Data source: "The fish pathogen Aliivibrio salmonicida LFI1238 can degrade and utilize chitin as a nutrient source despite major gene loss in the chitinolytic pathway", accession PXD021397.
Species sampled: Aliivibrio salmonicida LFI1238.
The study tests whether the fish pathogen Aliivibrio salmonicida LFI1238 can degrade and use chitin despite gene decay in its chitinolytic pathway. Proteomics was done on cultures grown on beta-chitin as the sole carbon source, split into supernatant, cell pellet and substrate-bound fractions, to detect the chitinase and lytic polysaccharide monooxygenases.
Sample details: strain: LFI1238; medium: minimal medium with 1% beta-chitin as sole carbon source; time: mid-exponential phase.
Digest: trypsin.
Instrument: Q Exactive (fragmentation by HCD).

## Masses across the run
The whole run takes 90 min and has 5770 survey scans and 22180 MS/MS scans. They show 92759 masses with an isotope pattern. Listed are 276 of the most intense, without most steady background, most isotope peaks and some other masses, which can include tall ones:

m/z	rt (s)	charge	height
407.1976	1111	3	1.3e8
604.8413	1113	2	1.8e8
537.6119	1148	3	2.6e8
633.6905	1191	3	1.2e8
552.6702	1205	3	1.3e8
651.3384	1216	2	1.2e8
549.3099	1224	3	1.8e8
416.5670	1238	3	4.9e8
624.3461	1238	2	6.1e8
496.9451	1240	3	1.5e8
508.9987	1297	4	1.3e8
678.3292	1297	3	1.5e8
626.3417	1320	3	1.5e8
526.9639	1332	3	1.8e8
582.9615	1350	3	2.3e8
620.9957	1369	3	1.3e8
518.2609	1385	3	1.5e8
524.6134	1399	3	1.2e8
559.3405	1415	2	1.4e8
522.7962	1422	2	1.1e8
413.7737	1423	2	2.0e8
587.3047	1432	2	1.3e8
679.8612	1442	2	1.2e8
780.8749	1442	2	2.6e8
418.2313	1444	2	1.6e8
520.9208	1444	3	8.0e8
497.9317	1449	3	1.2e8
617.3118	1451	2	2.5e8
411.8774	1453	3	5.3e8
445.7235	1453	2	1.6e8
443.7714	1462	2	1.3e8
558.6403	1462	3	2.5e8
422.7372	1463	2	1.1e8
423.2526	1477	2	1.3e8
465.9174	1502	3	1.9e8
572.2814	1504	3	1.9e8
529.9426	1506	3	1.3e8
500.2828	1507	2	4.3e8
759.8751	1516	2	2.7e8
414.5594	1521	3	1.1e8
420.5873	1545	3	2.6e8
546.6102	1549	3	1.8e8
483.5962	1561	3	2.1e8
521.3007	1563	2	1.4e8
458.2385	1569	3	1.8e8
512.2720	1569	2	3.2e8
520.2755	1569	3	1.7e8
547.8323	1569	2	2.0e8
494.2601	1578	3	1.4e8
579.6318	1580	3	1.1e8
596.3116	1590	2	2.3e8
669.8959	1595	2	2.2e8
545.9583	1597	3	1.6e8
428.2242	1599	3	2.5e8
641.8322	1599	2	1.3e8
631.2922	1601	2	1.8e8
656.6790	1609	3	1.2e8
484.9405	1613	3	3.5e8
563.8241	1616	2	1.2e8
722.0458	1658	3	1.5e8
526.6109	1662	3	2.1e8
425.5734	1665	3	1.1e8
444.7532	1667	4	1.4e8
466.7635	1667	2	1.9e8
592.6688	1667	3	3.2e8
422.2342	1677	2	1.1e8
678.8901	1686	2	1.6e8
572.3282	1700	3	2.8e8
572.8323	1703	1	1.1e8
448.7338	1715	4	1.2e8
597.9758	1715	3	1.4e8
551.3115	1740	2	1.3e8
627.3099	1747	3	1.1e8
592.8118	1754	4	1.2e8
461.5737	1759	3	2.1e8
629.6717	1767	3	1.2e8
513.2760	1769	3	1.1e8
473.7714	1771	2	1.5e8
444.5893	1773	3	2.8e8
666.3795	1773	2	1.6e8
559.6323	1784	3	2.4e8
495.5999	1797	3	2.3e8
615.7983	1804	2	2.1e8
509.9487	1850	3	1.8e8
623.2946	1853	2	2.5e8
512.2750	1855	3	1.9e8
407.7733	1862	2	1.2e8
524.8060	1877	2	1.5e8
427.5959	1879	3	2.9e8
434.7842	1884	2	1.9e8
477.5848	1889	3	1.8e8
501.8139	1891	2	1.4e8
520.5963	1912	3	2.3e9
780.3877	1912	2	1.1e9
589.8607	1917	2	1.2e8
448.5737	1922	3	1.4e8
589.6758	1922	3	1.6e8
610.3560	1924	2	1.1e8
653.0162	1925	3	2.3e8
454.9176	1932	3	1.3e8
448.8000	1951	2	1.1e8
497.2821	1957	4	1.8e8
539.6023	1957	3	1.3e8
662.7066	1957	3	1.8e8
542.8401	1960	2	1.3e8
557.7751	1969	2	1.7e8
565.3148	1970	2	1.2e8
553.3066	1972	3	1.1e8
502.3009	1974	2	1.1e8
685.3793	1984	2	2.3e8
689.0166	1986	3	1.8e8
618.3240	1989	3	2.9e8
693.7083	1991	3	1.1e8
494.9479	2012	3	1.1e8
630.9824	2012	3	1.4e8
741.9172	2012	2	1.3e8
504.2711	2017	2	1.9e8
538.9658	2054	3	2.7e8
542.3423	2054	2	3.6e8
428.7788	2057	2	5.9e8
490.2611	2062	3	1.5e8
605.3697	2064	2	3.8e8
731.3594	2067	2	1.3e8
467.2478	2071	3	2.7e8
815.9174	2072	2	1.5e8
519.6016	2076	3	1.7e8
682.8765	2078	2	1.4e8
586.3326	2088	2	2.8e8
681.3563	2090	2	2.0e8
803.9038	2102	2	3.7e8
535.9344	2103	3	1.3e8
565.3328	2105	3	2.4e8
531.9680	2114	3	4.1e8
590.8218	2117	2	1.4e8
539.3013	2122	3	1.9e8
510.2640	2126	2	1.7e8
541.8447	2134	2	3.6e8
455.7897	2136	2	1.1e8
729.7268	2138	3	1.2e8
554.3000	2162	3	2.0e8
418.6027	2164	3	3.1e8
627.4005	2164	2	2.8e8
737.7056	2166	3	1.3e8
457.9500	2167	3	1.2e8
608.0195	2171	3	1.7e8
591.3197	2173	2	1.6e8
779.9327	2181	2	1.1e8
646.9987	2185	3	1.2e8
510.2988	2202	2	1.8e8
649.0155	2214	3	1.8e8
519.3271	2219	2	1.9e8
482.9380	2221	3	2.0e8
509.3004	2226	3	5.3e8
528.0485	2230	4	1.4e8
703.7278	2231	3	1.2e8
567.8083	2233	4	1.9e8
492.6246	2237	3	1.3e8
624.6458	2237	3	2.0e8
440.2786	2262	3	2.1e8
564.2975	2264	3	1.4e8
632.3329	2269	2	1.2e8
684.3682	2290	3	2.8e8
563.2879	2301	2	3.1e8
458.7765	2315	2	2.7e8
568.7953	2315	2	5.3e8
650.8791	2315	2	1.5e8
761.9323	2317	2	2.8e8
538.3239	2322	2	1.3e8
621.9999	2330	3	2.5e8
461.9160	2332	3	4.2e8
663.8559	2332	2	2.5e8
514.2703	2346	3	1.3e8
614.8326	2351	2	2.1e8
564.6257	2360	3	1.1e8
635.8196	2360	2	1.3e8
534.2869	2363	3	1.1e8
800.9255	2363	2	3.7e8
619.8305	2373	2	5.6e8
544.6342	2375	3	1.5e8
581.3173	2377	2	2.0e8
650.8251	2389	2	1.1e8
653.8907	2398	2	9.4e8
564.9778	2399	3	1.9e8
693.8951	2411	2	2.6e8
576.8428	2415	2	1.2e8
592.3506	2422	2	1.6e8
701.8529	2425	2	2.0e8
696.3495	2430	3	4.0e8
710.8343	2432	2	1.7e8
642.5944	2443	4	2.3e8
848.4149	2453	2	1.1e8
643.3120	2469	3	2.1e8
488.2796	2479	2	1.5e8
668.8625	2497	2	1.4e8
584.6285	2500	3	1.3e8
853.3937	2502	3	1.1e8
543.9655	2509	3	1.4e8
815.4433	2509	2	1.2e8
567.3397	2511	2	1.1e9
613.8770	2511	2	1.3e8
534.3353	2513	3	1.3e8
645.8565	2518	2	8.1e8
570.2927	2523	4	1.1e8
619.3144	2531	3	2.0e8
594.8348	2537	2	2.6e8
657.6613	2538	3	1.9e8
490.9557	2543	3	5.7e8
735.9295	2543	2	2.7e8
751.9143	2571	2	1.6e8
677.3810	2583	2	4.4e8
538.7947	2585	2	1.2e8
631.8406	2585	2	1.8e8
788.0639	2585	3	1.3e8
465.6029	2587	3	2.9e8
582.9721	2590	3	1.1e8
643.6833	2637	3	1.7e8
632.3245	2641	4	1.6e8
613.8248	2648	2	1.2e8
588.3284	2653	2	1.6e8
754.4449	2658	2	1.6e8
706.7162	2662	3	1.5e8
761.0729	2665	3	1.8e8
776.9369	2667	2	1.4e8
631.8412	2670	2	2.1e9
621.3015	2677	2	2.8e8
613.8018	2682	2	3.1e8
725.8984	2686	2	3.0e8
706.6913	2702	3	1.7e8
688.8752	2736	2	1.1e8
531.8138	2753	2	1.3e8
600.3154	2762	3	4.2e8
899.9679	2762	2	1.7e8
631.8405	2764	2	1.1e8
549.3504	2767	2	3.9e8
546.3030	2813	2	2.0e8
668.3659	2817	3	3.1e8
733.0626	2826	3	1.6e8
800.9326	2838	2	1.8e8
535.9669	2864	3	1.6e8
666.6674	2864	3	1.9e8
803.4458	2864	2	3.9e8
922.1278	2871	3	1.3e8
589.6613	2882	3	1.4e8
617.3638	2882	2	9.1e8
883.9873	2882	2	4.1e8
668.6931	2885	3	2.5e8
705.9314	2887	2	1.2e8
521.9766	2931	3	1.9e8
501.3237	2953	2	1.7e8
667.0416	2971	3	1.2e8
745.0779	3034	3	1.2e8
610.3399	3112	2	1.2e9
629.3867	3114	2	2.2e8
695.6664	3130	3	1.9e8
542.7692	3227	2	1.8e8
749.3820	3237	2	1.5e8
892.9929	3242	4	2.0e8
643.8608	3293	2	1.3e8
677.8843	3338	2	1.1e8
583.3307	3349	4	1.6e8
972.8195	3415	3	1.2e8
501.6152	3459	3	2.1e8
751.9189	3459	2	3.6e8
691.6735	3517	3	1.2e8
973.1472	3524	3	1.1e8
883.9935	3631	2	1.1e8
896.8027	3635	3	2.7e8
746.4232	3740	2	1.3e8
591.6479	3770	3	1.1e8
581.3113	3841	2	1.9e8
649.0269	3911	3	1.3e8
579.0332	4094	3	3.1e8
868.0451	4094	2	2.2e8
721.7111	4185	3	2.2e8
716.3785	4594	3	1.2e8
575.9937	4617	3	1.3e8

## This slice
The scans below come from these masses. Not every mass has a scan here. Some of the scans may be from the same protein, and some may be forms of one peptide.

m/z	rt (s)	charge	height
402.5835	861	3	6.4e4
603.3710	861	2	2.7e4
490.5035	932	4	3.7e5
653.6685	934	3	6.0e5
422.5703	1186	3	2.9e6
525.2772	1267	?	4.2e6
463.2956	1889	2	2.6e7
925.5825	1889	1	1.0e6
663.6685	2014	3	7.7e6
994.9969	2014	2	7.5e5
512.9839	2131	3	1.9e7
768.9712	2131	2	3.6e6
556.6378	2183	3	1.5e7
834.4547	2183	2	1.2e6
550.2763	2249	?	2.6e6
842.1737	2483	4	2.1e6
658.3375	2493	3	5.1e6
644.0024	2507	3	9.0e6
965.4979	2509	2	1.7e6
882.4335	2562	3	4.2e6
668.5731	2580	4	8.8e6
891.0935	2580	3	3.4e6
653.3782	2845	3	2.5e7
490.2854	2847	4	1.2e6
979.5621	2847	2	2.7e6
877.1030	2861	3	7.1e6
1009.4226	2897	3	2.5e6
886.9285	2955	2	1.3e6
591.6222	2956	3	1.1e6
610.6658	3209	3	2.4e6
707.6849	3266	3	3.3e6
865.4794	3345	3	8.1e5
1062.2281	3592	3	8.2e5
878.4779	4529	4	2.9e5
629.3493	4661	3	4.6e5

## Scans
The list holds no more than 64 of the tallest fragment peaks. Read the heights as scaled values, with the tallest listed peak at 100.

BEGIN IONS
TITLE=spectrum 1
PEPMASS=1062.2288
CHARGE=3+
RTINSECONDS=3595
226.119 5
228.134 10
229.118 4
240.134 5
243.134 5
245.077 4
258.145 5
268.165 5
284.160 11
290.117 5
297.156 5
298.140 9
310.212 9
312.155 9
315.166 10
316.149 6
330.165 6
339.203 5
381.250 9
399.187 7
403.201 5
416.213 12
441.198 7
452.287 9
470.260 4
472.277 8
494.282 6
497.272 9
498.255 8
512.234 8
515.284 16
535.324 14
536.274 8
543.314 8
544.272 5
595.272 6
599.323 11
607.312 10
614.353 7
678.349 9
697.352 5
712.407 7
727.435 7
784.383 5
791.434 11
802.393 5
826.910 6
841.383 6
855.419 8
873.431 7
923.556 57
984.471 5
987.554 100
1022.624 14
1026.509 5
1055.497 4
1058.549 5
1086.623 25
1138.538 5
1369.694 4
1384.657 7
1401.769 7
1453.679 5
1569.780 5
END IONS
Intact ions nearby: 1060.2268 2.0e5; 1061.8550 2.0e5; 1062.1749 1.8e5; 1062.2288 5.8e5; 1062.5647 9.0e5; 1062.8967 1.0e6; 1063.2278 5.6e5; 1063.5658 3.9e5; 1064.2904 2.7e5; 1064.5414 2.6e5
Matches:
1) TSINVTDAAGKPVDEATLDSLVPVLAAM[+15.9949]IEK - 90%
Identified fragments: 987.554: y9; 923.556: y9-64; 1086.623: y10; 515.284: b5; 1022.624: y10-64; 416.213: b4; 791.434: y7; 599.323: internal-PVLAAM[+15.9949]; 284.160: b3-18; 607.312: y5; 315.166: internal-SIN; 228.134: internal-IN; 497.272: b5-18; 310.212: internal-LVP; 678.349: y6; 452.287: internal-PVLAA; 298.140: internal-VTD-18; 381.250: internal-PVLA; 312.155: internal-PVD; 536.274: y4; 512.234: internal-PVDEA; 472.277: y4-64; 855.419: b9-18; 498.255: b5-17; 543.314: y5-64; 399.187: b4-17; 441.198: internal-PVDE; 873.431: b9; 1401.769: y13; 727.435: y7-64; 614.353: y6-64; 316.149: internal-VTD; 826.910: b17-18^2; 330.165: internal-TLD; 494.282: y9^2; 297.156: internal-SIN-18; 1058.549: b11; 802.393: b8; 784.383: b8-18; 1569.780: b16; 290.117: internal-AAM[+15.9949]; 243.134: internal-IE; 403.201: internal-LAAM[+15.9949]; 258.145: y2-18; 229.118: internal-LD; 1369.694: b14; 245.077: internal-DE

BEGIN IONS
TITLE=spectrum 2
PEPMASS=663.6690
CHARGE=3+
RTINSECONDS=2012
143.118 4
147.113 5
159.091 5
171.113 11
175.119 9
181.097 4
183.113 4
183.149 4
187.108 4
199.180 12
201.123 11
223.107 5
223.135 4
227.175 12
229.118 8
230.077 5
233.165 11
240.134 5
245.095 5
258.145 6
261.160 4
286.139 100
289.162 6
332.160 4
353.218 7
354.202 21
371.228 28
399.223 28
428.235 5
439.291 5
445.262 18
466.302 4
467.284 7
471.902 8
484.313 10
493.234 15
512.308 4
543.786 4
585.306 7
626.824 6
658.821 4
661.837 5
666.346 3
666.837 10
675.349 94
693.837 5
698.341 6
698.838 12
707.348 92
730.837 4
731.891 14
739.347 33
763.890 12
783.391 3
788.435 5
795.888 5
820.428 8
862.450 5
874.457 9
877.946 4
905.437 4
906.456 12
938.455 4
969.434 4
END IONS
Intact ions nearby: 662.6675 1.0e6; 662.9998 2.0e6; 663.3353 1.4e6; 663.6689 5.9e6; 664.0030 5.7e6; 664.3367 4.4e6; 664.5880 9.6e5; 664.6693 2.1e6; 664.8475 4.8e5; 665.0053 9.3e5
Matches:
1) LGDLLPM[+15.9949]M[+15.9949]GLNIEDRNR - 99%
Identified fragments: 286.139: b3; 707.348: y12-64^2; 739.347: y12^2; 399.223: b4; 371.228: a4; 445.262: y3; 763.890: y13-64^2; 906.456: y16-64^2; 171.113: b2; 484.313: a5; 175.119: y1; 289.162: y2; 258.145: a3; 795.888: y13^2; 428.235: y3-17; 512.308: b5; 730.837: y12-17^2; 543.786: y9^2; 938.455: y16^2; 143.118: a2; 223.135: y3^2

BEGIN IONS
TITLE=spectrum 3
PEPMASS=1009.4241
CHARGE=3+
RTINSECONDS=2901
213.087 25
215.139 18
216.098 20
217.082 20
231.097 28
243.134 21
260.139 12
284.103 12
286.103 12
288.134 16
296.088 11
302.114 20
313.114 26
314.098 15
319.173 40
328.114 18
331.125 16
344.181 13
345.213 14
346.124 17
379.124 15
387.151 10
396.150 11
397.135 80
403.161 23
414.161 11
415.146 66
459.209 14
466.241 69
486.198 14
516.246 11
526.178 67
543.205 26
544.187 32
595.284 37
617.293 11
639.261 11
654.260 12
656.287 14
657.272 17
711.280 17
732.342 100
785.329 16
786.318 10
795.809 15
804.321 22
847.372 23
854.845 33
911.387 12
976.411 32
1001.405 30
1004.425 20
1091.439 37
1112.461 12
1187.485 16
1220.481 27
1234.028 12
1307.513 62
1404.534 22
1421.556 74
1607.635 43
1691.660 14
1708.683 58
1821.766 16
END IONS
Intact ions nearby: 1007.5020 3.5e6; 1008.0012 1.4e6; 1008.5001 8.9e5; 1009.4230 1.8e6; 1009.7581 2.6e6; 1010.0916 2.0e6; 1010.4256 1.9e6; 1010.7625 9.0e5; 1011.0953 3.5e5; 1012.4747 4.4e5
Matches:
1) QSDTELETDWLTWNSEDEDHEFGSR - 99%
Identified fragments: 732.342: y6; 1421.556: y12; 466.241: y4; 415.146: b4-17; 1307.513: y11; 1708.683: y14; 1607.635: y13; 319.173: y3; 595.284: y5; 1091.439: y9; 854.845: y14^2; 976.411: y8; 544.187: b5-17; 1001.405: b9-18; 231.097: internal-TE; 1220.481: y10; 313.114: b3-18; 543.205: b5-18; 213.087: internal-TE-18; 403.161: internal-TDW; 847.372: y7; 1404.534: y12-17; 804.321: y13^2; 243.134: internal-EL; 216.098: b2; 302.114: internal-DW; 217.082: internal-DT; 1004.425: y16^2; 328.114: internal-DTE-18; 215.139: internal-LT; 346.124: internal-DTE; 711.280: y12^2; 657.272: b6-17; 1187.485: b10-18; 288.134: internal-TW; 1821.766: y15; 785.329: b7-18; 331.125: b3; 314.098: b3-17; 795.809: y13-17^2; 1691.660: y14-17; 459.209: internal-DTEL; 656.287: b6-18; 344.181: internal-TEL; 911.387: y15^2; 1112.461: y18^2; 260.139: internal-TW-28; 654.260: y11^2; 516.246: internal-TDWL; 414.161: b4-18; 786.318: b7-17

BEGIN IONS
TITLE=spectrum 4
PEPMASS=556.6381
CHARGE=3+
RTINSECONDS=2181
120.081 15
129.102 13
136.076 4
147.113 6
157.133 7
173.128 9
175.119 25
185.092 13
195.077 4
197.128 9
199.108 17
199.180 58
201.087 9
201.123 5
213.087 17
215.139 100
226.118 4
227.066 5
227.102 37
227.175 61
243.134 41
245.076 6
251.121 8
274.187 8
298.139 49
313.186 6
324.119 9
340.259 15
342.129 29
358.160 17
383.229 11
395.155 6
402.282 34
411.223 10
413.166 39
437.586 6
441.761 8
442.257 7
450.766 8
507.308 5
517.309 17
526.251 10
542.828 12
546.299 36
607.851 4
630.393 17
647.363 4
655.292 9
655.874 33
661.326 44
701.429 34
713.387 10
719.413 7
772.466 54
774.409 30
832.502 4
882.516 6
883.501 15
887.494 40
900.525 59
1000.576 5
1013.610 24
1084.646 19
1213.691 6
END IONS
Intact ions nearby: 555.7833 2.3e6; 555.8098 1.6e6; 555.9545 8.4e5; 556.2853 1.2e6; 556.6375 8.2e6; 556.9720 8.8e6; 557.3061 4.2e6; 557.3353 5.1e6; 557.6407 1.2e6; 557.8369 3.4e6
Matches:
1) LEDPEAIQAALDKVR - 99%
Identified fragments: 215.139: a2; 900.525: y8; 772.466: y7; 298.139: internal-PEA; 243.134: b2; 413.166: internal-DPEA; 227.102: internal-PE; 701.429: y6; 402.282: y3; 655.874: y12^2; 342.129: internal-EDP; 175.119: y1; 1013.610: y9; 1084.646: y10; 630.393: y5; 199.108: internal-PE-28; 213.087: internal-DP; 358.160: b3; 517.309: y4; 883.501: y8-17; 185.092: internal-DP-28; 542.828: y10^2; 713.387: y13^2; 411.223: internal-PEAI; 324.119: internal-EDP-18; 201.087: internal-EA; 655.292: b6; 441.761: y8-18^2; 450.766: y8^2; 274.187: y2; 442.257: y8-17^2; 437.586: y12^3; 245.076: internal-ED; 882.516: y8-18; 313.186: internal-AIQ; 1213.691: y11; 507.308: y9^2; 227.066: internal-ED-18; 647.363: y12-17^2
Probably co-isolated: ILLIDGGGSLR, charge 2, m/z 557.34; its peaks: 227.175: b2; 340.259: b3; 546.299: y6; 661.326: y7; 774.409: y8; 887.494: y9; 1000.576: y10

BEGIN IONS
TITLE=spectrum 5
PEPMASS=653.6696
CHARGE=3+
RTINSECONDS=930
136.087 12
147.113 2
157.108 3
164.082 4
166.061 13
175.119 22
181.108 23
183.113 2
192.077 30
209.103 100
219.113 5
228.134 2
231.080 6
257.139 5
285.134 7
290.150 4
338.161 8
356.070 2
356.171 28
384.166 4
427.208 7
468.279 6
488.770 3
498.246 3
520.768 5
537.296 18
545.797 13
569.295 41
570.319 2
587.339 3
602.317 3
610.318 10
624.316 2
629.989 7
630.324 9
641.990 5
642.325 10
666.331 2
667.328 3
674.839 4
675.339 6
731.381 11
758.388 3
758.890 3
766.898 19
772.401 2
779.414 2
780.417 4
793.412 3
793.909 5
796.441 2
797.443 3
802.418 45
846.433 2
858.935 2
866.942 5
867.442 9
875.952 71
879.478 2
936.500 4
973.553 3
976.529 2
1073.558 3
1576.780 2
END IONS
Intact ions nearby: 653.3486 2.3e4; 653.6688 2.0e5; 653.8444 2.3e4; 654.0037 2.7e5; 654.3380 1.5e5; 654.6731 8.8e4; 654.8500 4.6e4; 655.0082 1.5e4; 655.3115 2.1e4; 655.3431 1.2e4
Matches:
1) AHFAAIEEHGVISEHRR - 99%
Identified fragments: 209.103: b2; 875.952: y15^2; 802.418: y14^2; 356.171: b3; 181.108: a2; 175.119: y1; 766.898: y13^2; 545.797: y9^2; 731.381: y12^2; 610.318: y10^2; 630.324: y16^3 isotope; 867.442: y15-17^2; 338.161: b3-18; 285.134: internal-HF; 629.989: y16^3; 427.208: b4; 675.339: y11^2 isotope; 468.279: y3; 793.909: y14-17^2; 257.139: internal-HF-28; 866.942: y15-18^2; 219.113: internal-FA; 674.839: y11^2; 936.500: y8-17; 290.150: internal-FAA; 780.417: y6-17; 797.443: y6; 1073.558: y9-17; 793.412: y14-18^2; 498.246: b5; 758.890: y13-17^2 isotope; 667.328: y5-17; 758.388: y13-17^2; 157.108: y1-18; 879.478: y7-17

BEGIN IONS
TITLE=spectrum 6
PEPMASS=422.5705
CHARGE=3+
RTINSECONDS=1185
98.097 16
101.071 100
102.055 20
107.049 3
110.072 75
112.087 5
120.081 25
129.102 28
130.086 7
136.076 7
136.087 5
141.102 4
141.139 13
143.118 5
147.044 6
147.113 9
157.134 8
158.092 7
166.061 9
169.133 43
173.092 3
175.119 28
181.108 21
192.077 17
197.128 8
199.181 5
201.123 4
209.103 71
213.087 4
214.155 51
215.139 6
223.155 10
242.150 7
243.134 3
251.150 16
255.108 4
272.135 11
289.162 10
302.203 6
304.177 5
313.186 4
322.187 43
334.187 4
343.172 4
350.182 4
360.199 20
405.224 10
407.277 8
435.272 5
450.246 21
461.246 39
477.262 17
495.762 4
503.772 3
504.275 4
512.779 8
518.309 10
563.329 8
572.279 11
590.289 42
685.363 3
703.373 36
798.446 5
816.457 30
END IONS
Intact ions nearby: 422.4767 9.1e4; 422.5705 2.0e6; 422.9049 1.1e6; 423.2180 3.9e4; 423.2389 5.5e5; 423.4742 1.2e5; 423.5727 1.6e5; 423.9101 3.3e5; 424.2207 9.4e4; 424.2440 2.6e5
Matches: no confident match

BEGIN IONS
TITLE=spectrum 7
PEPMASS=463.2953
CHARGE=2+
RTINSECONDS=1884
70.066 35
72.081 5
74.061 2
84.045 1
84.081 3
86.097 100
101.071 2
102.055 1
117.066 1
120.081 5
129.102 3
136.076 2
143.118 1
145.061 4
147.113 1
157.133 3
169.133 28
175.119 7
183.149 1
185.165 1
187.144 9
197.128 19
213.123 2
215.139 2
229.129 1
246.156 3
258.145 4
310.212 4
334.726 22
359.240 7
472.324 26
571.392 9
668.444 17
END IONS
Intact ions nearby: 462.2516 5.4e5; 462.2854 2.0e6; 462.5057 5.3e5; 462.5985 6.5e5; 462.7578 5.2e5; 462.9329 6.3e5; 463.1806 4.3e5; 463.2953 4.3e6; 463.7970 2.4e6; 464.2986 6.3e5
Matches:
1) SGLPVIIAR - 99%
Identified fragments: 86.097: imm L/I; 70.066: imm P; 169.133: internal-PV-28; 472.324: y4; 334.726: y6^2; 197.128: internal-PV; 668.444: y6; 571.392: y5; 359.240: y3; 175.119: y1; 72.081: imm V; 145.061: b2; 258.145: b3; 310.212: internal-LPV; 246.156: y2; 229.129: y2-17; 117.066: a2

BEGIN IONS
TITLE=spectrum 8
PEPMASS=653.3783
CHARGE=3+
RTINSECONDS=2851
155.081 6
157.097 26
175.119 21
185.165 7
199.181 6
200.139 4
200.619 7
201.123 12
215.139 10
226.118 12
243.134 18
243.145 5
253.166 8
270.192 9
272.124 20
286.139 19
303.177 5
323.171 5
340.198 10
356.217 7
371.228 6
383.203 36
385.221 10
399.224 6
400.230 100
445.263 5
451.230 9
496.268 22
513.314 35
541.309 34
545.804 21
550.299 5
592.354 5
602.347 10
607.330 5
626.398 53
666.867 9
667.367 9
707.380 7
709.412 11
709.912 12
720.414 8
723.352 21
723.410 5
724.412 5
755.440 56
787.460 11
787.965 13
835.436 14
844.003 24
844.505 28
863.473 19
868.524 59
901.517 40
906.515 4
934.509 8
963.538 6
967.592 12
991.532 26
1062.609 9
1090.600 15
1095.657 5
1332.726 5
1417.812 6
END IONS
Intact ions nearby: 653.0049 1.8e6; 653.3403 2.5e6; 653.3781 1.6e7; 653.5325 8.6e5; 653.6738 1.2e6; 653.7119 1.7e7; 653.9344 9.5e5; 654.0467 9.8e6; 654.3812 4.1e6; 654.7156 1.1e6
Matches:
1) GVDIRPPQQVLELIPGAR - 99%
Identified fragments: 400.230: y4; 868.524: y8; 755.440: y7; 626.398: y6; 901.517: y16^2; 383.203: y4-17; 513.314: y5; 541.309: b5; 844.505: y15^2 isotope; 991.532: b9; 157.097: b2; 844.003: y15^2; 496.268: b9^2; 545.804: b10^2; 175.119: y1; 272.124: b3; 863.473: b8; 243.134: internal-LE; 1090.600: b10; 787.965: y14^2 isotope; 709.912: y13^2 isotope; 226.118: internal-PQ; 967.592: y9; 787.460: y14^2; 709.412: y13^2; 215.139: internal-LE-28; 602.347: b11^2; 385.221: internal-DIR; 667.367: b12^2 isotope; 1062.609: a10; 451.230: internal-PPQQ; 270.192: internal-IR; 666.867: b12^2; 356.217: internal-LEL; 200.619: y4^2; 1417.812: y13; 155.081: internal-PG; 963.538: a9; 550.299: internal-PPQQV; 323.171: internal-PPQ; 303.177: y3; 1332.726: b12; 723.410: b13^2; 1095.657: y10

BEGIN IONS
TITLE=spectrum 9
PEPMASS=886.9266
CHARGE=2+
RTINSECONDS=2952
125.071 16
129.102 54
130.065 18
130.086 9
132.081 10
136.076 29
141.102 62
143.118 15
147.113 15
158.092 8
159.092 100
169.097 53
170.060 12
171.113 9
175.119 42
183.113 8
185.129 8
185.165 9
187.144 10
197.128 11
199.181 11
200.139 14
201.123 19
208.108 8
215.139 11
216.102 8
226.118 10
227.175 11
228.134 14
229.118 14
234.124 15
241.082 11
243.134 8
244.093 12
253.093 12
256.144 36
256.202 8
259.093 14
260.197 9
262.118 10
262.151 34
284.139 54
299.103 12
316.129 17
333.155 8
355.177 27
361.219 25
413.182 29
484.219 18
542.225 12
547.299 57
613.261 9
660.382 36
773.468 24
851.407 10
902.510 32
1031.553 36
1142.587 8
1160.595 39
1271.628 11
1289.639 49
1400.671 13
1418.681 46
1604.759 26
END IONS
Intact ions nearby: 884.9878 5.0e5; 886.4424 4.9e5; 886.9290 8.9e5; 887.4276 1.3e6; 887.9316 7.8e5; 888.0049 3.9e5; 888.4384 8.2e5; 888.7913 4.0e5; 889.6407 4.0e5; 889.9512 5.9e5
Matches:
1) APWEEEEEIIWVSR - 99%
Identified fragments: 159.092: imm W; 141.102: a2; 547.299: y4; 284.139: internal-PW; 169.097: b2; 1289.639: y10; 1418.681: y11; 175.119: y1; 1160.595: y9; 256.144: internal-PW-28; 1031.553: y8; 660.382: y5; 262.151: y2; 902.510: y7; 413.182: internal-PWE; 355.177: b3; 1604.759: y12; 361.219: y3; 773.468: y6; 484.219: b4; 316.129: internal-WE; 259.093: internal-EE; 1400.671: y11-18; 542.225: internal-PWEE; 199.181: internal-II-28; 227.175: internal-II; 241.082: internal-EE-18; 215.139: internal-EI-28; 1271.628: y10-18; 851.407: y13^2; 613.261: b5; 243.134: internal-EI; 158.092: y1-17; 1142.587: y9-18

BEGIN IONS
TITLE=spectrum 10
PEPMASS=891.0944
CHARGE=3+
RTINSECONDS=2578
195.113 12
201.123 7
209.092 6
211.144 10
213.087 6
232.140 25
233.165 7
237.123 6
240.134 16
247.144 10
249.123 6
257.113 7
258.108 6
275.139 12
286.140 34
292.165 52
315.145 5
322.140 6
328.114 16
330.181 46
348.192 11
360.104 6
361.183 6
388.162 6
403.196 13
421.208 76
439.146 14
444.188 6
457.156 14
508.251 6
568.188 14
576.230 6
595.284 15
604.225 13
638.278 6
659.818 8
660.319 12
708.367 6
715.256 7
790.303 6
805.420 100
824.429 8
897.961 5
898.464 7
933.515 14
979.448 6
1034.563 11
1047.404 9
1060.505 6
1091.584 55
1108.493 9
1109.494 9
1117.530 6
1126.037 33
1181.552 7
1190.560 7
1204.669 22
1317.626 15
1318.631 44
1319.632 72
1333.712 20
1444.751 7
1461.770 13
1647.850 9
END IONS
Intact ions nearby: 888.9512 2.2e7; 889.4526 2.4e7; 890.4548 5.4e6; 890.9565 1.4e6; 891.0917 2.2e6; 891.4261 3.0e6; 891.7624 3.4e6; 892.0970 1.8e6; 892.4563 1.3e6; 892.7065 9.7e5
Matches:
1) YKEPDDEFWQEIGTKPLSFEGR - 99%
Identified fragments: 805.420: y7; 421.208: b3; 1091.584: y10; 292.165: b2; 330.181: internal-LSF-18; 1126.037: y19^2; 232.140: y2; 1204.669: y11; 1333.712: y12; 328.114: internal-PDD; 595.284: y5; 933.515: y8; 457.156: internal-EPDD; 403.196: b3-18; 1461.770: y13; 604.225: internal-PDDEF; 275.139: b2-17; 1034.563: y9; 348.192: internal-LSF; 211.144: internal-PL; 1647.850: y14; 824.429: y14^2; 201.123: internal-LS; 1444.751: y13-17; 1181.552: y20-18^2; 1190.560: y20^2; 898.464: y15^2 isotope; 508.251: y4; 790.303: internal-PDDEFW; 708.367: y6; 361.183: y3; 213.087: internal-PD; 1117.530: y19-17^2; 360.104: internal-DDE; 258.108: internal-QE; 444.188: internal-WQE; 315.145: internal-WQ; 897.961: y15^2

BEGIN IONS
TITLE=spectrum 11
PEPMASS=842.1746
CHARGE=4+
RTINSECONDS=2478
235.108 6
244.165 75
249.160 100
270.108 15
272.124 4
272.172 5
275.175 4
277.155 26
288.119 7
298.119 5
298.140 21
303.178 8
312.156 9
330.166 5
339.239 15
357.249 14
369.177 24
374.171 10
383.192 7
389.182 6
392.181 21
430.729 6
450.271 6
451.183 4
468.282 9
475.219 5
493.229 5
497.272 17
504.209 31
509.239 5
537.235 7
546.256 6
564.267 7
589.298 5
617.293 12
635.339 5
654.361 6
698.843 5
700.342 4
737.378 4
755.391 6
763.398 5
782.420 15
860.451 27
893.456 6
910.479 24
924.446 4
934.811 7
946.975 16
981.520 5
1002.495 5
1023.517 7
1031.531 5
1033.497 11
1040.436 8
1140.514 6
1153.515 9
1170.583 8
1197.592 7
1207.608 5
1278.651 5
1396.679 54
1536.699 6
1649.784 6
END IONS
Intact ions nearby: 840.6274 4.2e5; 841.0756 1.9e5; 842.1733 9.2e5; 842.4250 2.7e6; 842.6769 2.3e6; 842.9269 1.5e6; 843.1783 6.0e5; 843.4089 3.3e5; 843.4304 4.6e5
Matches:
1) YLDTAPLKEWQQPAEAKPEFYPQYDIPK - 99%
Identified fragments: 249.160: a2; 244.165: y2; 1396.679: y11; 504.209: internal-PQYD; 860.451: y7; 277.155: b2; 369.177: internal-PAEA; 298.140: internal-PAE; 392.181: b3; 497.272: internal-PAEAK; 946.975: y16^2; 339.239: y3-18; 270.108: internal-DTA-18; 782.420: internal-PLKEWQ; 357.249: y3; 617.293: internal-PQYDI; 374.171: b3-18; 312.156: internal-LDT-18; 468.282: internal-PLKE; 1170.583: y9; 288.119: internal-DTA; 537.235: internal-PEFY; 564.267: b5; 1023.517: y8; 934.811: y23^3; 654.361: internal-PLKEW; 430.729: y7^2; 389.182: internal-YPQ; 546.256: b5-18; 493.229: b4; 475.219: b4-18; 330.166: internal-LDT; 635.339: y5; 1002.495: y17-17^2; 698.843: y11^2; 763.398: y6; 272.124: internal-AEA; 737.378: b12^2

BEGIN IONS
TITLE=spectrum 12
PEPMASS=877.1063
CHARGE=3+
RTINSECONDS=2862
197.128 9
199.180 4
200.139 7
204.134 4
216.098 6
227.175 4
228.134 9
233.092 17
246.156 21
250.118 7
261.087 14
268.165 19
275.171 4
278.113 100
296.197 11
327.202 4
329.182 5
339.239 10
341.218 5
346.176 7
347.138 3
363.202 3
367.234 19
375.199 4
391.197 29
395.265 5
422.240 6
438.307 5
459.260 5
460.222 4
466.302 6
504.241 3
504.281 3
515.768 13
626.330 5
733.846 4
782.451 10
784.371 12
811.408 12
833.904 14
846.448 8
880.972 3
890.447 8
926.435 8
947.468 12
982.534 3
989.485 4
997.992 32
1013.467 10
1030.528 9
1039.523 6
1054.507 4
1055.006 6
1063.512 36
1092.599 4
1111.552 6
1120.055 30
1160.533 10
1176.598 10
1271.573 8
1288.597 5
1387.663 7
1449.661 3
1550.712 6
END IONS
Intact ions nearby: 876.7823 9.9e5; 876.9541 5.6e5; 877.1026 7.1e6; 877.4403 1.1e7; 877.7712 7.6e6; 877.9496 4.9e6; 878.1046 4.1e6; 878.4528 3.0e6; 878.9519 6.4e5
Matches:
1) YNILMTNLVTSAYDEQLREEAR - 99%
Identified fragments: 278.113: b2; 997.992: y17^2; 1120.055: y19^2; 391.197: b3; 246.156: y2; 261.087: b2-17; 833.904: y14^2; 515.768: y8^2; 947.468: y16^2; 784.371: y13^2; 1176.598: y20^2; 1030.528: y8; 228.134: internal-NI; 890.447: y15^2; 250.118: a2; 200.139: internal-NI-28; 216.098: internal-TN; 1550.712: y13-17; 459.260: internal-ILMT; 329.182: internal-TNL; 341.218: internal-NIL; 375.199: y3; 199.180: internal-IL-28; 733.846: y12^2; 227.175: internal-IL; 327.202: internal-NLV; 460.222: internal-LMTN; 989.485: y17-17^2; 363.202: a3; 504.281: b4; 1449.661: y12-17; 504.241: y4; 347.138: internal-MTN

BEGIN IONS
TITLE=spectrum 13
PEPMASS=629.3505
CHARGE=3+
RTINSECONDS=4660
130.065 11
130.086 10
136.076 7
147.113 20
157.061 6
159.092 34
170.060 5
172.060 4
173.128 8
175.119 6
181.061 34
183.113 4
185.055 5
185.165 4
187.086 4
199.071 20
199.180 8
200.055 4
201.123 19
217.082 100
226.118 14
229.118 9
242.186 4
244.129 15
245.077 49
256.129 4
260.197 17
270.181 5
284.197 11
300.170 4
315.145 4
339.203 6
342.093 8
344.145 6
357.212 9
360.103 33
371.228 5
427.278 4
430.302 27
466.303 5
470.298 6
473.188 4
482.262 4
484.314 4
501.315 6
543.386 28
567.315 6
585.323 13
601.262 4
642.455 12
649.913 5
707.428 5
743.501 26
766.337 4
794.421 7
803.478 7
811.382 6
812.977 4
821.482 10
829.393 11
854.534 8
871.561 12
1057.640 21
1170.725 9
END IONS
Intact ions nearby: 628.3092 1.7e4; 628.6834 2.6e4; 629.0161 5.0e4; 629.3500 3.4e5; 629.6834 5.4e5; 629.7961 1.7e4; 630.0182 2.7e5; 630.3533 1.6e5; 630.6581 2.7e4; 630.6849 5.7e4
Matches:
1) DEDLDKLWQTVLGLIK - 99%
Identified fragments: 217.082: a2; 245.077: b2; 159.092: imm W; 360.103: b3; 543.386: y5; 430.302: y4; 743.501: y7; 1057.640: y9; 147.113: y1; 201.123: internal-TV; 260.197: y2; 244.129: internal-DK; 871.561: y8; 642.455: y6; 829.393: b7; 284.197: internal-LGL; 821.482: y14^2; 130.086: y1-17; 229.118: internal-DL; 357.212: internal-LDK; 1170.725: y10; 854.534: y8-17; 173.128: internal-TV-28; 342.093: b3-18; 344.145: internal-DLD; 470.298: internal-LDKL; 811.382: b7-18; 270.181: internal-VLG; 649.913: y11^2; 707.428: y12^2; 371.228: internal-TVLG; 183.113: internal-TV-18; 427.278: y8-18^2; 242.186: y2-18; 300.170: internal-LW; 473.188: b4; 315.145: internal-WQ

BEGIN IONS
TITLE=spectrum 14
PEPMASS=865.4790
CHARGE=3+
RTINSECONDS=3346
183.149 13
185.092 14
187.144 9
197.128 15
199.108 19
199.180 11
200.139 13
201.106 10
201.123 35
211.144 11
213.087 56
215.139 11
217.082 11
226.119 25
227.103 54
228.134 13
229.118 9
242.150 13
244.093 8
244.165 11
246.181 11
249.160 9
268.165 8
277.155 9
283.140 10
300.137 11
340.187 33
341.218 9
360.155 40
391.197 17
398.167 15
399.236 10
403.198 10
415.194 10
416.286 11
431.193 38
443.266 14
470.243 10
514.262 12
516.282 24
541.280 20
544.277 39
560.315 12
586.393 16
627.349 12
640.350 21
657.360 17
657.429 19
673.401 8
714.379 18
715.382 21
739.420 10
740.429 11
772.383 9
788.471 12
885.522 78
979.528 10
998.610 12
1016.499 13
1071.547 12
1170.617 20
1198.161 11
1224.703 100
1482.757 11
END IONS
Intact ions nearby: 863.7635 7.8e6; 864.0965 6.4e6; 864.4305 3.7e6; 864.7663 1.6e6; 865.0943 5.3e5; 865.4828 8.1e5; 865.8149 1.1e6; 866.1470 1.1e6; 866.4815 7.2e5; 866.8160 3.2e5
Matches:
1) VTPDFALIDGNKVPELPMAGLAVVK - 90%
Identified fragments: 1224.703: y12; 885.522: y9; 360.155: internal-PDF; 544.277: internal-PDFAL; 431.193: internal-PDFA; 201.123: b2; 340.187: internal-PEL; 541.280: internal-PMAGLA; 657.429: y7; 657.360: internal-PDFALI; 586.393: y6; 443.266: y9^2; 242.150: internal-AGL; 998.610: y10; 788.471: y8; 246.181: y2; 300.137: internal-PMA; 416.286: y4; 399.236: internal-GNKV; 415.194: internal-DGNK; 470.243: internal-PMAGL; 341.218: internal-GLAV

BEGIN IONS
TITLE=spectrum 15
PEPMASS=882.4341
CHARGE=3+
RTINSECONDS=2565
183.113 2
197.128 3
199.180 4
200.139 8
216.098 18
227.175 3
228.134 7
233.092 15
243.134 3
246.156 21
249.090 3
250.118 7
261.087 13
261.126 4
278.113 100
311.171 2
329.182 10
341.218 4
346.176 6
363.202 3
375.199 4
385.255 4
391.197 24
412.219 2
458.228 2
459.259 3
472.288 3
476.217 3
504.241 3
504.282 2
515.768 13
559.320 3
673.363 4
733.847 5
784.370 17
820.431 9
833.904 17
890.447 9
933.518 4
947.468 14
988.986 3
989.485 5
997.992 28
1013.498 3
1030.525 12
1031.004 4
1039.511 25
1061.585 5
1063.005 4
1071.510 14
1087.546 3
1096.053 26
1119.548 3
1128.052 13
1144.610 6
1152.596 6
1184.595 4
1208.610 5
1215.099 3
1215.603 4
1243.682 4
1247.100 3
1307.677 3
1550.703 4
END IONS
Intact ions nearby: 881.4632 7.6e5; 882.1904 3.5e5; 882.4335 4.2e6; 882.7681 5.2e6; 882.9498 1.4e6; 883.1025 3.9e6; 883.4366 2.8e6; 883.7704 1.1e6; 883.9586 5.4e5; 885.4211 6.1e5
Relative to scan 12, the neutral mass is about 15.98 Da heavier. Shared peaks include scan 12's y8, y8^2, y12^2, y13^2, y14^2, y15^2, y16^2 and y17^2. Shifted by that mass, divided by the ion's charge: scan 12's y19^2 to 1128.052, y20^2 to 1184.595.
Matches:
1) YNILM[+15.9949]TNLVTSAYDEQLREEAR - 99%
Identified fragments: 278.113: b2; 997.992: y17^2; 1096.053: y19-64^2; 391.197: b3; 246.156: y2; 216.098: internal-TN; 784.370: y13^2; 833.904: y14^2; 947.468: y16^2; 261.087: b2-17; 1128.052: y19^2; 515.768: y8^2; 1030.525: y8; 329.182: internal-TNL; 890.447: y15^2; 200.139: internal-NI-28; 228.134: internal-NI; 250.118: a2; 1152.596: y20-64^2; 733.847: y12^2; 989.485: y17-17^2; 199.180: internal-IL-28; 261.126: internal-LM[+15.9949]; 1550.703: y13-17; 375.199: y3; 341.218: internal-NIL; 1184.595: y20^2; 249.090: internal-M[+15.9949]T; 227.175: internal-IL; 504.241: y4; 476.217: internal-LM[+15.9949]TN; 363.202: a3; 1013.498: y8-17; 988.986: y17-18^2; 1119.548: y19-17^2; 504.282: b4; 311.171: internal-TNL-18

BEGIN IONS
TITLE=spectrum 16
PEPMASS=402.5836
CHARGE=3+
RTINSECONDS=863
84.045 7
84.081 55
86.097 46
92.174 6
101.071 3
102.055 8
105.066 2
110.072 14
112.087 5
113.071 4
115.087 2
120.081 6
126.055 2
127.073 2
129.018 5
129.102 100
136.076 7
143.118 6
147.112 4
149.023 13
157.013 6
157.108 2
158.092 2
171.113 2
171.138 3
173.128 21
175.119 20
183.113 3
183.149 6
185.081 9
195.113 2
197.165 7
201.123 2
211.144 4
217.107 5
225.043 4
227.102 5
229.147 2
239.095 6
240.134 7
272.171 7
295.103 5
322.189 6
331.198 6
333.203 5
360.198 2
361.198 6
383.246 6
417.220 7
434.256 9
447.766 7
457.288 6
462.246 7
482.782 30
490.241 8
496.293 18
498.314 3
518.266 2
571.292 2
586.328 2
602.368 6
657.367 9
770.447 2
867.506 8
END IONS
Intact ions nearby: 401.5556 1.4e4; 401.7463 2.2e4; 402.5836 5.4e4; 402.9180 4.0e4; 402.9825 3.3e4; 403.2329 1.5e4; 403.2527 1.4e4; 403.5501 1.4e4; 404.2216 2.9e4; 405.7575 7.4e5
Matches:
1) KLPPLAEGKPR - 99%
Identified fragments: 84.081: imm K-17; 86.097: imm L/I; 482.782: y9^2; 175.119: y1; 434.256: y8^2; 657.367: y6; 867.506: y8; 102.055: imm E; 84.045: imm E-18; 272.171: y2; 457.288: y4; 322.189: y9^3; 112.087: imm R-17; 770.447: y7; 158.092: y1-17; 229.147: y4^2; 157.108: y1-18; 586.328: y5

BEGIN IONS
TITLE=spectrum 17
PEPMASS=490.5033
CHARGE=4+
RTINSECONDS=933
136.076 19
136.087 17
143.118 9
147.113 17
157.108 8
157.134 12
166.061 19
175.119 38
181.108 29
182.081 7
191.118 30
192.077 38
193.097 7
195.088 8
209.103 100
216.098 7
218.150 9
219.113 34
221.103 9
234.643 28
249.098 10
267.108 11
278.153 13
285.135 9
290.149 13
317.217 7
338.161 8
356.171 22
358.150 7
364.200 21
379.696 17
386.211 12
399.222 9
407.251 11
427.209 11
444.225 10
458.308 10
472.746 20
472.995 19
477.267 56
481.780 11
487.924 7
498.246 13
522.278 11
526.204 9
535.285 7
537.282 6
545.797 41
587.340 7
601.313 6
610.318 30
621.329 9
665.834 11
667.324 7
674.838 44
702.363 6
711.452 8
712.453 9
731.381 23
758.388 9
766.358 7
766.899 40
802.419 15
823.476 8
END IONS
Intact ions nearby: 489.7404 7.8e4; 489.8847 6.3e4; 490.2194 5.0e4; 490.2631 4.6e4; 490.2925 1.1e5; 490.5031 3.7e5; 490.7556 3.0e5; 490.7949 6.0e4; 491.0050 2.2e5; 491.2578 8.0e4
Same neutral mass as scan 5, at another charge and at about the same time. Recurring here: scan 5's b5, y1, y9^2, y10^2, y11^2, y12^2, y13^2 and y14^2.
Matches:
1) AHFAAIEEHGVISEHRR - 99%
Identified fragments: 209.103: b2; 477.267: y8^2; 674.838: y11^2; 545.797: y9^2; 766.899: y13^2; 175.119: y1; 219.113: internal-FA; 191.118: internal-FA-28; 610.318: y10^2; 181.108: a2; 234.643: y3^2; 731.381: y12^2; 356.171: b3; 364.200: y9^3; 472.746: y16^4; 472.995: y16^4 isotope; 802.419: y14^2; 290.149: internal-FAA; 498.246: b5; 665.834: y11-18^2; 427.209: b4; 267.108: internal-EH; 249.098: internal-EH-18; 285.135: internal-HF; 399.222: y6^2; 758.388: y13-17^2; 195.088: internal-HG; 338.161: b3-18; 157.108: y1-18; 487.924: y12^3; 535.285: y14^3; 667.324: y5-17; 537.282: y9-17^2; 601.313: y10-18^2

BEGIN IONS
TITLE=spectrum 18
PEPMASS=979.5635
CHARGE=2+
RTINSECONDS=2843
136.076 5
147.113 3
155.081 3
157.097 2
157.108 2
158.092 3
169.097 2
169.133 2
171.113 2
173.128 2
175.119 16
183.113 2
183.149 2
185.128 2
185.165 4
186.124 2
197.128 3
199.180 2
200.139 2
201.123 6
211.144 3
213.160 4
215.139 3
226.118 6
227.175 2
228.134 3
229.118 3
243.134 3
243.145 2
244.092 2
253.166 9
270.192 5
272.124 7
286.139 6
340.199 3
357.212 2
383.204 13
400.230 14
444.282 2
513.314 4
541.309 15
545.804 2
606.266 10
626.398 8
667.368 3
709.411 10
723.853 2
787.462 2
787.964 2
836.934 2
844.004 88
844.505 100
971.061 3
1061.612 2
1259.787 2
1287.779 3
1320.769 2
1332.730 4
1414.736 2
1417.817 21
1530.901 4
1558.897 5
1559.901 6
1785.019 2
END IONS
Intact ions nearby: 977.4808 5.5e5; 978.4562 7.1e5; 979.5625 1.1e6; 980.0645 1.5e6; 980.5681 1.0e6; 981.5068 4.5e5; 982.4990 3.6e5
The same neutral mass as scan 8, at another charge and at about the same time. Shared peaks include that scan's y1, y4, y5, y6, y13, y13^2, y14^2 and y15^2.
Matches:
1) GVDIRPPQQVLELIPGAR - 99%
Identified fragments: 844.505: y15^2 isotope; 844.004: y15^2; 1417.817: y13; 175.119: y1; 541.309: b5; 400.230: y4; 383.204: y4-17; 709.411: y13^2; 626.398: y6; 272.124: b3; 226.118: internal-PQ; 1559.901: b14 isotope; 201.123: internal-DI-28; 1558.897: b14; 270.192: internal-IR; 213.160: internal-VL; 185.165: internal-VL-28; 513.314: y5; 1332.730: b12; 1530.901: a14; 215.139: internal-LE-28; 243.134: internal-LE; 229.118: internal-DI; 228.134: internal-QV; 155.081: internal-PG; 158.092: y1-17; 211.144: internal-IP; 199.180: internal-LI-28; 787.964: y14^2 isotope; 545.804: b10^2; 200.139: internal-QV-28; 157.108: y1-18; 227.175: internal-LI; 183.149: internal-IP-28; 787.462: y14^2; 157.097: b2; 1320.769: y12

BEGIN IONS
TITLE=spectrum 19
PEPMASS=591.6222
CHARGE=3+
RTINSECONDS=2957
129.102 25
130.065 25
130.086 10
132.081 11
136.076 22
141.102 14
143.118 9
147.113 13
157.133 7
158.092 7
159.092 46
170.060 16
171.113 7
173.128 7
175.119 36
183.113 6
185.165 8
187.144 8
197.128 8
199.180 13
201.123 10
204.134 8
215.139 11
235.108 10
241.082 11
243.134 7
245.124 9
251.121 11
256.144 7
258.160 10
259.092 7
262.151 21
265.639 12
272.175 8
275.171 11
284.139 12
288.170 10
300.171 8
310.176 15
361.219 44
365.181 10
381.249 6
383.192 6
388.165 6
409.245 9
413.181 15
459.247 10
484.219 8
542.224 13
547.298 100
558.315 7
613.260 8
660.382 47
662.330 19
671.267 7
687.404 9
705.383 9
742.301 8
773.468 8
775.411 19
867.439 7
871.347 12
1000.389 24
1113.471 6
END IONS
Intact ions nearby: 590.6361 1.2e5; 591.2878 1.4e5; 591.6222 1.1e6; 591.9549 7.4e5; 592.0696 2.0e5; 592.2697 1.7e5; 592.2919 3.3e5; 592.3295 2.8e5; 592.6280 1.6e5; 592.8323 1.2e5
Same neutral mass as scan 9, at another charge and at about the same time. Recurring here: scan 9's b4, b5, y1, y2, y3, y4, y5 and y6.
Matches:
1) APWEEEEEIIWVSR - 99%
Identified fragments: 547.298: y4; 660.382: y5; 159.092: imm W; 361.219: y3; 175.119: y1; 1000.389: b8; 262.151: y2; 413.181: internal-PWE; 141.102: a2; 542.224: internal-PWEE; 871.347: b7; 284.139: internal-PW; 265.639: y4-17^2; 215.139: internal-EI-28; 241.082: internal-EE-18; 245.124: y2-17; 300.171: internal-IW; 742.301: b6; 272.175: internal-IW-28; 484.219: b4; 773.468: y6; 613.260: b5; 243.134: internal-EI; 158.092: y1-17; 256.144: internal-PW-28; 259.092: internal-EE; 671.267: internal-PWEEE; 1113.471: b9

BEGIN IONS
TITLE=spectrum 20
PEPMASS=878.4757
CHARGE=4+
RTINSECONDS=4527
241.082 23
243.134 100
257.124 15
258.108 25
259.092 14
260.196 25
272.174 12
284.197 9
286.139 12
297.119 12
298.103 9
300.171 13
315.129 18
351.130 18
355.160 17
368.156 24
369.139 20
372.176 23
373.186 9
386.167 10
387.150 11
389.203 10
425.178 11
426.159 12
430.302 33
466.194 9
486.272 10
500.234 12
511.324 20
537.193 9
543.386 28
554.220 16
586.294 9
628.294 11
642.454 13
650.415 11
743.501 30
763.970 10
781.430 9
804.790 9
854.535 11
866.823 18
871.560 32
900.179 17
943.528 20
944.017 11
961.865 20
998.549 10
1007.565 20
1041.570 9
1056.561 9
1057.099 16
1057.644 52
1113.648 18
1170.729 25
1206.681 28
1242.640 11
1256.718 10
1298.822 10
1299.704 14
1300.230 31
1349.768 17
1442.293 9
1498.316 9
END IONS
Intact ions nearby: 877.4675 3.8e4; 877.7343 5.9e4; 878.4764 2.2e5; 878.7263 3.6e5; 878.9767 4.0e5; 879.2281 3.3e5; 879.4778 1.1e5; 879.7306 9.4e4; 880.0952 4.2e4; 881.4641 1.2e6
Compared with scan 13, the neutral mass is about 1624.84 Da heavier. Shared peaks include that scan's y2, y4, y5, y6, y7, y8, y9 and y10.
Matches:
1) IEEQQGEVSVWLVKDEDLDKLWQTVLGLIK - 99%
Identified fragments: 243.134: b2; 1057.644: y9; 430.302: y4; 871.560: y8; 743.501: y7; 1206.681: y20^2; 543.386: y5; 260.196: y2; 258.108: internal-EQ; 1170.729: y10; 368.156: internal-EQQ-18; 241.082: internal-EE-18; 372.176: b3; 961.865: y25^3; 369.139: internal-EEQ-18; 1007.565: y17^2; 1113.648: y19^2; 315.129: internal-QGE; 866.823: y22^3; 1057.099: y18^2; 257.124: internal-QQ; 259.092: internal-EE; 642.454: y6; 300.171: internal-WL; 500.234: b4; 272.174: internal-WL-28; 286.139: internal-GEV; 297.119: internal-QGE-18; 387.150: internal-EEQ; 628.294: b5; 854.535: y8-17; 486.272: internal-SVWL; 386.167: internal-EQQ; 1298.822: y11; 763.970: y13^2; 284.197: internal-LGL; 804.790: y20^3; 1442.293: y25^2; 373.186: internal-SVW

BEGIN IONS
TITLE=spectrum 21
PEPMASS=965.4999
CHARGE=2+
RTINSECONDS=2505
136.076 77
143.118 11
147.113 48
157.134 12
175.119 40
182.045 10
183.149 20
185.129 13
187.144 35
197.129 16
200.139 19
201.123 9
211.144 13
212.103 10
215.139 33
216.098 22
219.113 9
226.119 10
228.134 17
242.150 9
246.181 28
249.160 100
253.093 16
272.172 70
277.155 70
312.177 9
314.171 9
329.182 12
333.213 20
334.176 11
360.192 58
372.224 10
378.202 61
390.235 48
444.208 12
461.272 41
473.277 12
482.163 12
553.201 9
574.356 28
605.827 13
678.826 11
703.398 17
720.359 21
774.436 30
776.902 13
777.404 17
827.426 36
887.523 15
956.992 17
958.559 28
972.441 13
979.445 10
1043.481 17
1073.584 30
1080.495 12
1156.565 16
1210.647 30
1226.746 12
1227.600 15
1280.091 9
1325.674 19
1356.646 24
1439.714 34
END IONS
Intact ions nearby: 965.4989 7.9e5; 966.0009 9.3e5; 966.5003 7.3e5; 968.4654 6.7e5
Matches:
1) YITINDHDALAELAGSVK - 99%
Identified fragments: 249.160: a2; 136.076: imm Y; 277.155: b2; 378.202: b3; 360.192: b3-18; 390.235: y4; 147.113: y1; 461.272: y5; 827.426: y16^2; 187.144: internal-IT-28; 1439.714: y14; 215.139: internal-IT; 774.436: y8; 1073.584: y11; 1210.647: y12; 958.559: y10; 574.356: y6; 246.181: y2; 1356.646: b12; 216.098: internal-AGS; 720.359: b6; 333.213: y3; 200.139: internal-IN-28; 1325.674: y13; 703.398: y7; 777.404: y15^2 isotope; 956.992: parent-17^2; 1043.481: b9; 228.134: internal-IN; 1156.565: b10; 197.129: internal-IT-18; 253.093: internal-DH; 1227.600: b11; 887.523: y9; 185.129: internal-AL; 605.827: y12^2; 972.441: b8; 776.902: y15^2; 473.277: b4-18; 157.134: internal-AL-28; 444.208: internal-TIND; 482.163: internal-NDHD; 329.182: internal-TIN; 678.826: b12^2; 372.224: y4-18; 242.150: internal-LAG; 314.171: internal-LAE

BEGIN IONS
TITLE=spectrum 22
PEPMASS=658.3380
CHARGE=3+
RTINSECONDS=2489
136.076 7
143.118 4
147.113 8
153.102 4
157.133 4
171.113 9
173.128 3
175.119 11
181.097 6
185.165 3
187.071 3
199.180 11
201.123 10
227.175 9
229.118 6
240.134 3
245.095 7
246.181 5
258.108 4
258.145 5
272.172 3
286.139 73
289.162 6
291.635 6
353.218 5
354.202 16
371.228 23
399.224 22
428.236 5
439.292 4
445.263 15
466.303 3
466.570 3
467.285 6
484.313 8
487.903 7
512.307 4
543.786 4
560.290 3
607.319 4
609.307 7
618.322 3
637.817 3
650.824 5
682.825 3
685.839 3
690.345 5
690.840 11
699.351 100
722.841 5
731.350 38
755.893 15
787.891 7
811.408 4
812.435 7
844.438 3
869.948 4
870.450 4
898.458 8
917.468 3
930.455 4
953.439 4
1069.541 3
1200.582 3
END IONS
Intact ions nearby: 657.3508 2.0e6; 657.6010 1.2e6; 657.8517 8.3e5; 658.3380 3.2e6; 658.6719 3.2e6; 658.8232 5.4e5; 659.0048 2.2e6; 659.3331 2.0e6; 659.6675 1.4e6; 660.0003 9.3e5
Relative to scan 2, the neutral mass is about 15.99 Da lighter. Recurring here: scan 2's b2, b3, b4, b5, y1, y2, y3 and y9^2. Moved by the same mass, divided by the ion's charge: scan 2's y12^2 to 731.350, y13^2 to 787.891, y16^2 to 930.455.
Matches:
1) LGDLLPM[+15.9949]MGLNIEDRNR - 98%
Identified fragments: 699.351: y12-64^2; 286.139: b3; 731.350: y12^2; 371.228: a4; 399.224: b4; 445.263: y3; 755.893: y13-64^2; 199.180: internal-LL-28; 175.119: y1; 201.123: internal-DL-28; 227.175: internal-LL; 171.113: b2; 898.458: y16-64^2; 484.313: a5; 609.307: y10^2; 787.891: y13^2; 812.435: y14-64^2; 245.095: internal-PM[+15.9949]; 229.118: internal-DL; 289.162: y2; 722.841: y12-17^2; 650.824: y11-64^2; 428.236: y3-17; 258.145: a3; 143.118: a2; 930.455: y16^2; 512.307: b5; 543.786: y9^2; 153.102: b2-18; 1069.541: y9-17; 560.290: y4; 1200.582: y10-17; 682.825: y11^2; 844.438: y14^2
Probably co-isolated: HGVLAEFGVEM[+15.9949]IGATADAIDKAEDR, charge 4, m/z 658.57; its peaks: 607.319: b6; 618.322: y5; 811.408: b8; 917.468: y8

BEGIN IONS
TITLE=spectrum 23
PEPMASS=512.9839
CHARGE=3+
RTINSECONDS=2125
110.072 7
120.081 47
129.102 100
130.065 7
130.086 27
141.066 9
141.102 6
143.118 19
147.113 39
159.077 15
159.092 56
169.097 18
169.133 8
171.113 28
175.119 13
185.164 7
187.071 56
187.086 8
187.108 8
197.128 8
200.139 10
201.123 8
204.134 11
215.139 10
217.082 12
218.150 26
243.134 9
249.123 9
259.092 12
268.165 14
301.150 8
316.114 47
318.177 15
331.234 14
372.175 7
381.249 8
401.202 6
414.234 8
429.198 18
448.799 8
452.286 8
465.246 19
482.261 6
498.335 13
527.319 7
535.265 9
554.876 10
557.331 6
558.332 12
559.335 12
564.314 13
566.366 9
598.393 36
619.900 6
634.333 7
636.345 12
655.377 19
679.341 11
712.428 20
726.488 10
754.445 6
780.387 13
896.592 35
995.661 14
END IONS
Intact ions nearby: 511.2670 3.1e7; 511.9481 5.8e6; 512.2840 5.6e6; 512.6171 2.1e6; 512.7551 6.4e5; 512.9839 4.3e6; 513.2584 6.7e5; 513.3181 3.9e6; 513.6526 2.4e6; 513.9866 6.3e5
Matches:
1) LGEELVGLKPAVLAK - 99%
Identified fragments: 129.102: y1-18; 316.114: internal-GEE; 147.113: y1; 598.393: y6; 896.592: y9; 171.113: b2; 130.086: y1-17; 218.150: y2; 712.428: y14^2; 143.118: a2; 429.198: b4; 268.165: internal-PAV; 331.234: y3; 995.661: y10; 498.335: y10^2; 726.488: y7; 554.876: y11^2; 452.286: internal-PAVLA; 201.123: y2-17; 448.799: y9^2; 381.249: internal-PAVL; 372.175: internal-EEL; 401.202: a4
Probably co-isolated: KADVLAGVTDVFNGK, charge 3, m/z 511.95; its peaks: 200.139: b2; 204.134: y2; 318.177: y3; 414.234: b4; 465.246: y4; 527.319: b5; 564.314: y5; 655.377: b7; 679.341: y6; 754.445: b8; 780.387: y7

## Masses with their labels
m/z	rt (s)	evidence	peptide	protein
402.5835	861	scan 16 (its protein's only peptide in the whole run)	KLPPLAEGKPR	cpxR (rests on one peptide)
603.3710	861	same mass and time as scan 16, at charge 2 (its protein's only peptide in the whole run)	KLPPLAEGKPR	cpxR (rests on one peptide)
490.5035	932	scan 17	AHFAAIEEHGVISEHRR	rnhB
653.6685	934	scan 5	AHFAAIEEHGVISEHRR	rnhB
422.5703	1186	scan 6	no label	-
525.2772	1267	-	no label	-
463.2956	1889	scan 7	SGLPVIIAR	bamC
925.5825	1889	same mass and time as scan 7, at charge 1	SGLPVIIAR	bamC
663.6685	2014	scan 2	LGDLLPM[+15.9949]M[+15.9949]GLNIEDRNR	bamC
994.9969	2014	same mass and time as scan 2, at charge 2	LGDLLPM[+15.9949]M[+15.9949]GLNIEDRNR	bamC
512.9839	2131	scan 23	LGEELVGLKPAVLAK	darP
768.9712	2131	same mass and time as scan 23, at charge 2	LGEELVGLKPAVLAK	darP
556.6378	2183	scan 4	LEDPEAIQAALDKVR	darP
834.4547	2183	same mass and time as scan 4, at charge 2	LEDPEAIQAALDKVR	darP
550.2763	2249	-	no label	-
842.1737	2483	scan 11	YLDTAPLKEWQQPAEAKPEFYPQYDIPK	bamC
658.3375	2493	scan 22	LGDLLPM[+15.9949]MGLNIEDRNR	bamC
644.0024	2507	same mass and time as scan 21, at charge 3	YITINDHDALAELAGSVK	fnr
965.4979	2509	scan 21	YITINDHDALAELAGSVK	fnr
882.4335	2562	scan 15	YNILM[+15.9949]TNLVTSAYDEQLREEAR	bamC
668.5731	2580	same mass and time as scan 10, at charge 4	YKEPDDEFWQEIGTKPLSFEGR	bamC
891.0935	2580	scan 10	YKEPDDEFWQEIGTKPLSFEGR	bamC
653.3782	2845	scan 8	GVDIRPPQQVLELIPGAR	bamC
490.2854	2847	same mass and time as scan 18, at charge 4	GVDIRPPQQVLELIPGAR	bamC
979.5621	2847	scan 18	GVDIRPPQQVLELIPGAR	bamC
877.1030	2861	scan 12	YNILMTNLVTSAYDEQLREEAR	bamC
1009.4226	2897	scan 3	QSDTELETDWLTWNSEDEDHEFGSR	bamC
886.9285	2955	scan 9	APWEEEEEIIWVSR	darP
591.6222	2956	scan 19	APWEEEEEIIWVSR	darP
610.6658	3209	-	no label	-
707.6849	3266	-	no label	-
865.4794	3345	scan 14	VTPDFALIDGNKVPELPMAGLAVVK	rnhB
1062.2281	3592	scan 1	TSINVTDAAGKPVDEATLDSLVPVLAAM[+15.9949]IEK	bamC
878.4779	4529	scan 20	IEEQQGEVSVWLVKDEDLDKLWQTVLGLIK	bamC
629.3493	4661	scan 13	DEDLDKLWQTVLGLIK	bamC

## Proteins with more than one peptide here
- Scans 1, 2, 3, 7, 8, 10, 11, 12, 13, 15, 18, 20 and 22: 10 peptides of Outer membrane protein assembly factor BamC (bamC, B6EJT1). These scans cover residues 36-63, 73-120, 129-153, 191-212, 231-239, 249-265, 274-295 and 308-338 of its 350 residues.
- Scans 4, 9, 19 and 23: 3 peptides of Dual-action ribosomal maturation protein DarP (darP, B6EM95). These scans cover residues 11-24, 37-51 and 86-100 of its 179 residues.
- Scans 5, 14 and 17: 2 peptides of Ribonuclease HII (rnhB, B6EJW6). These scans cover residues 110-134 and 179-195 of its 207 residues.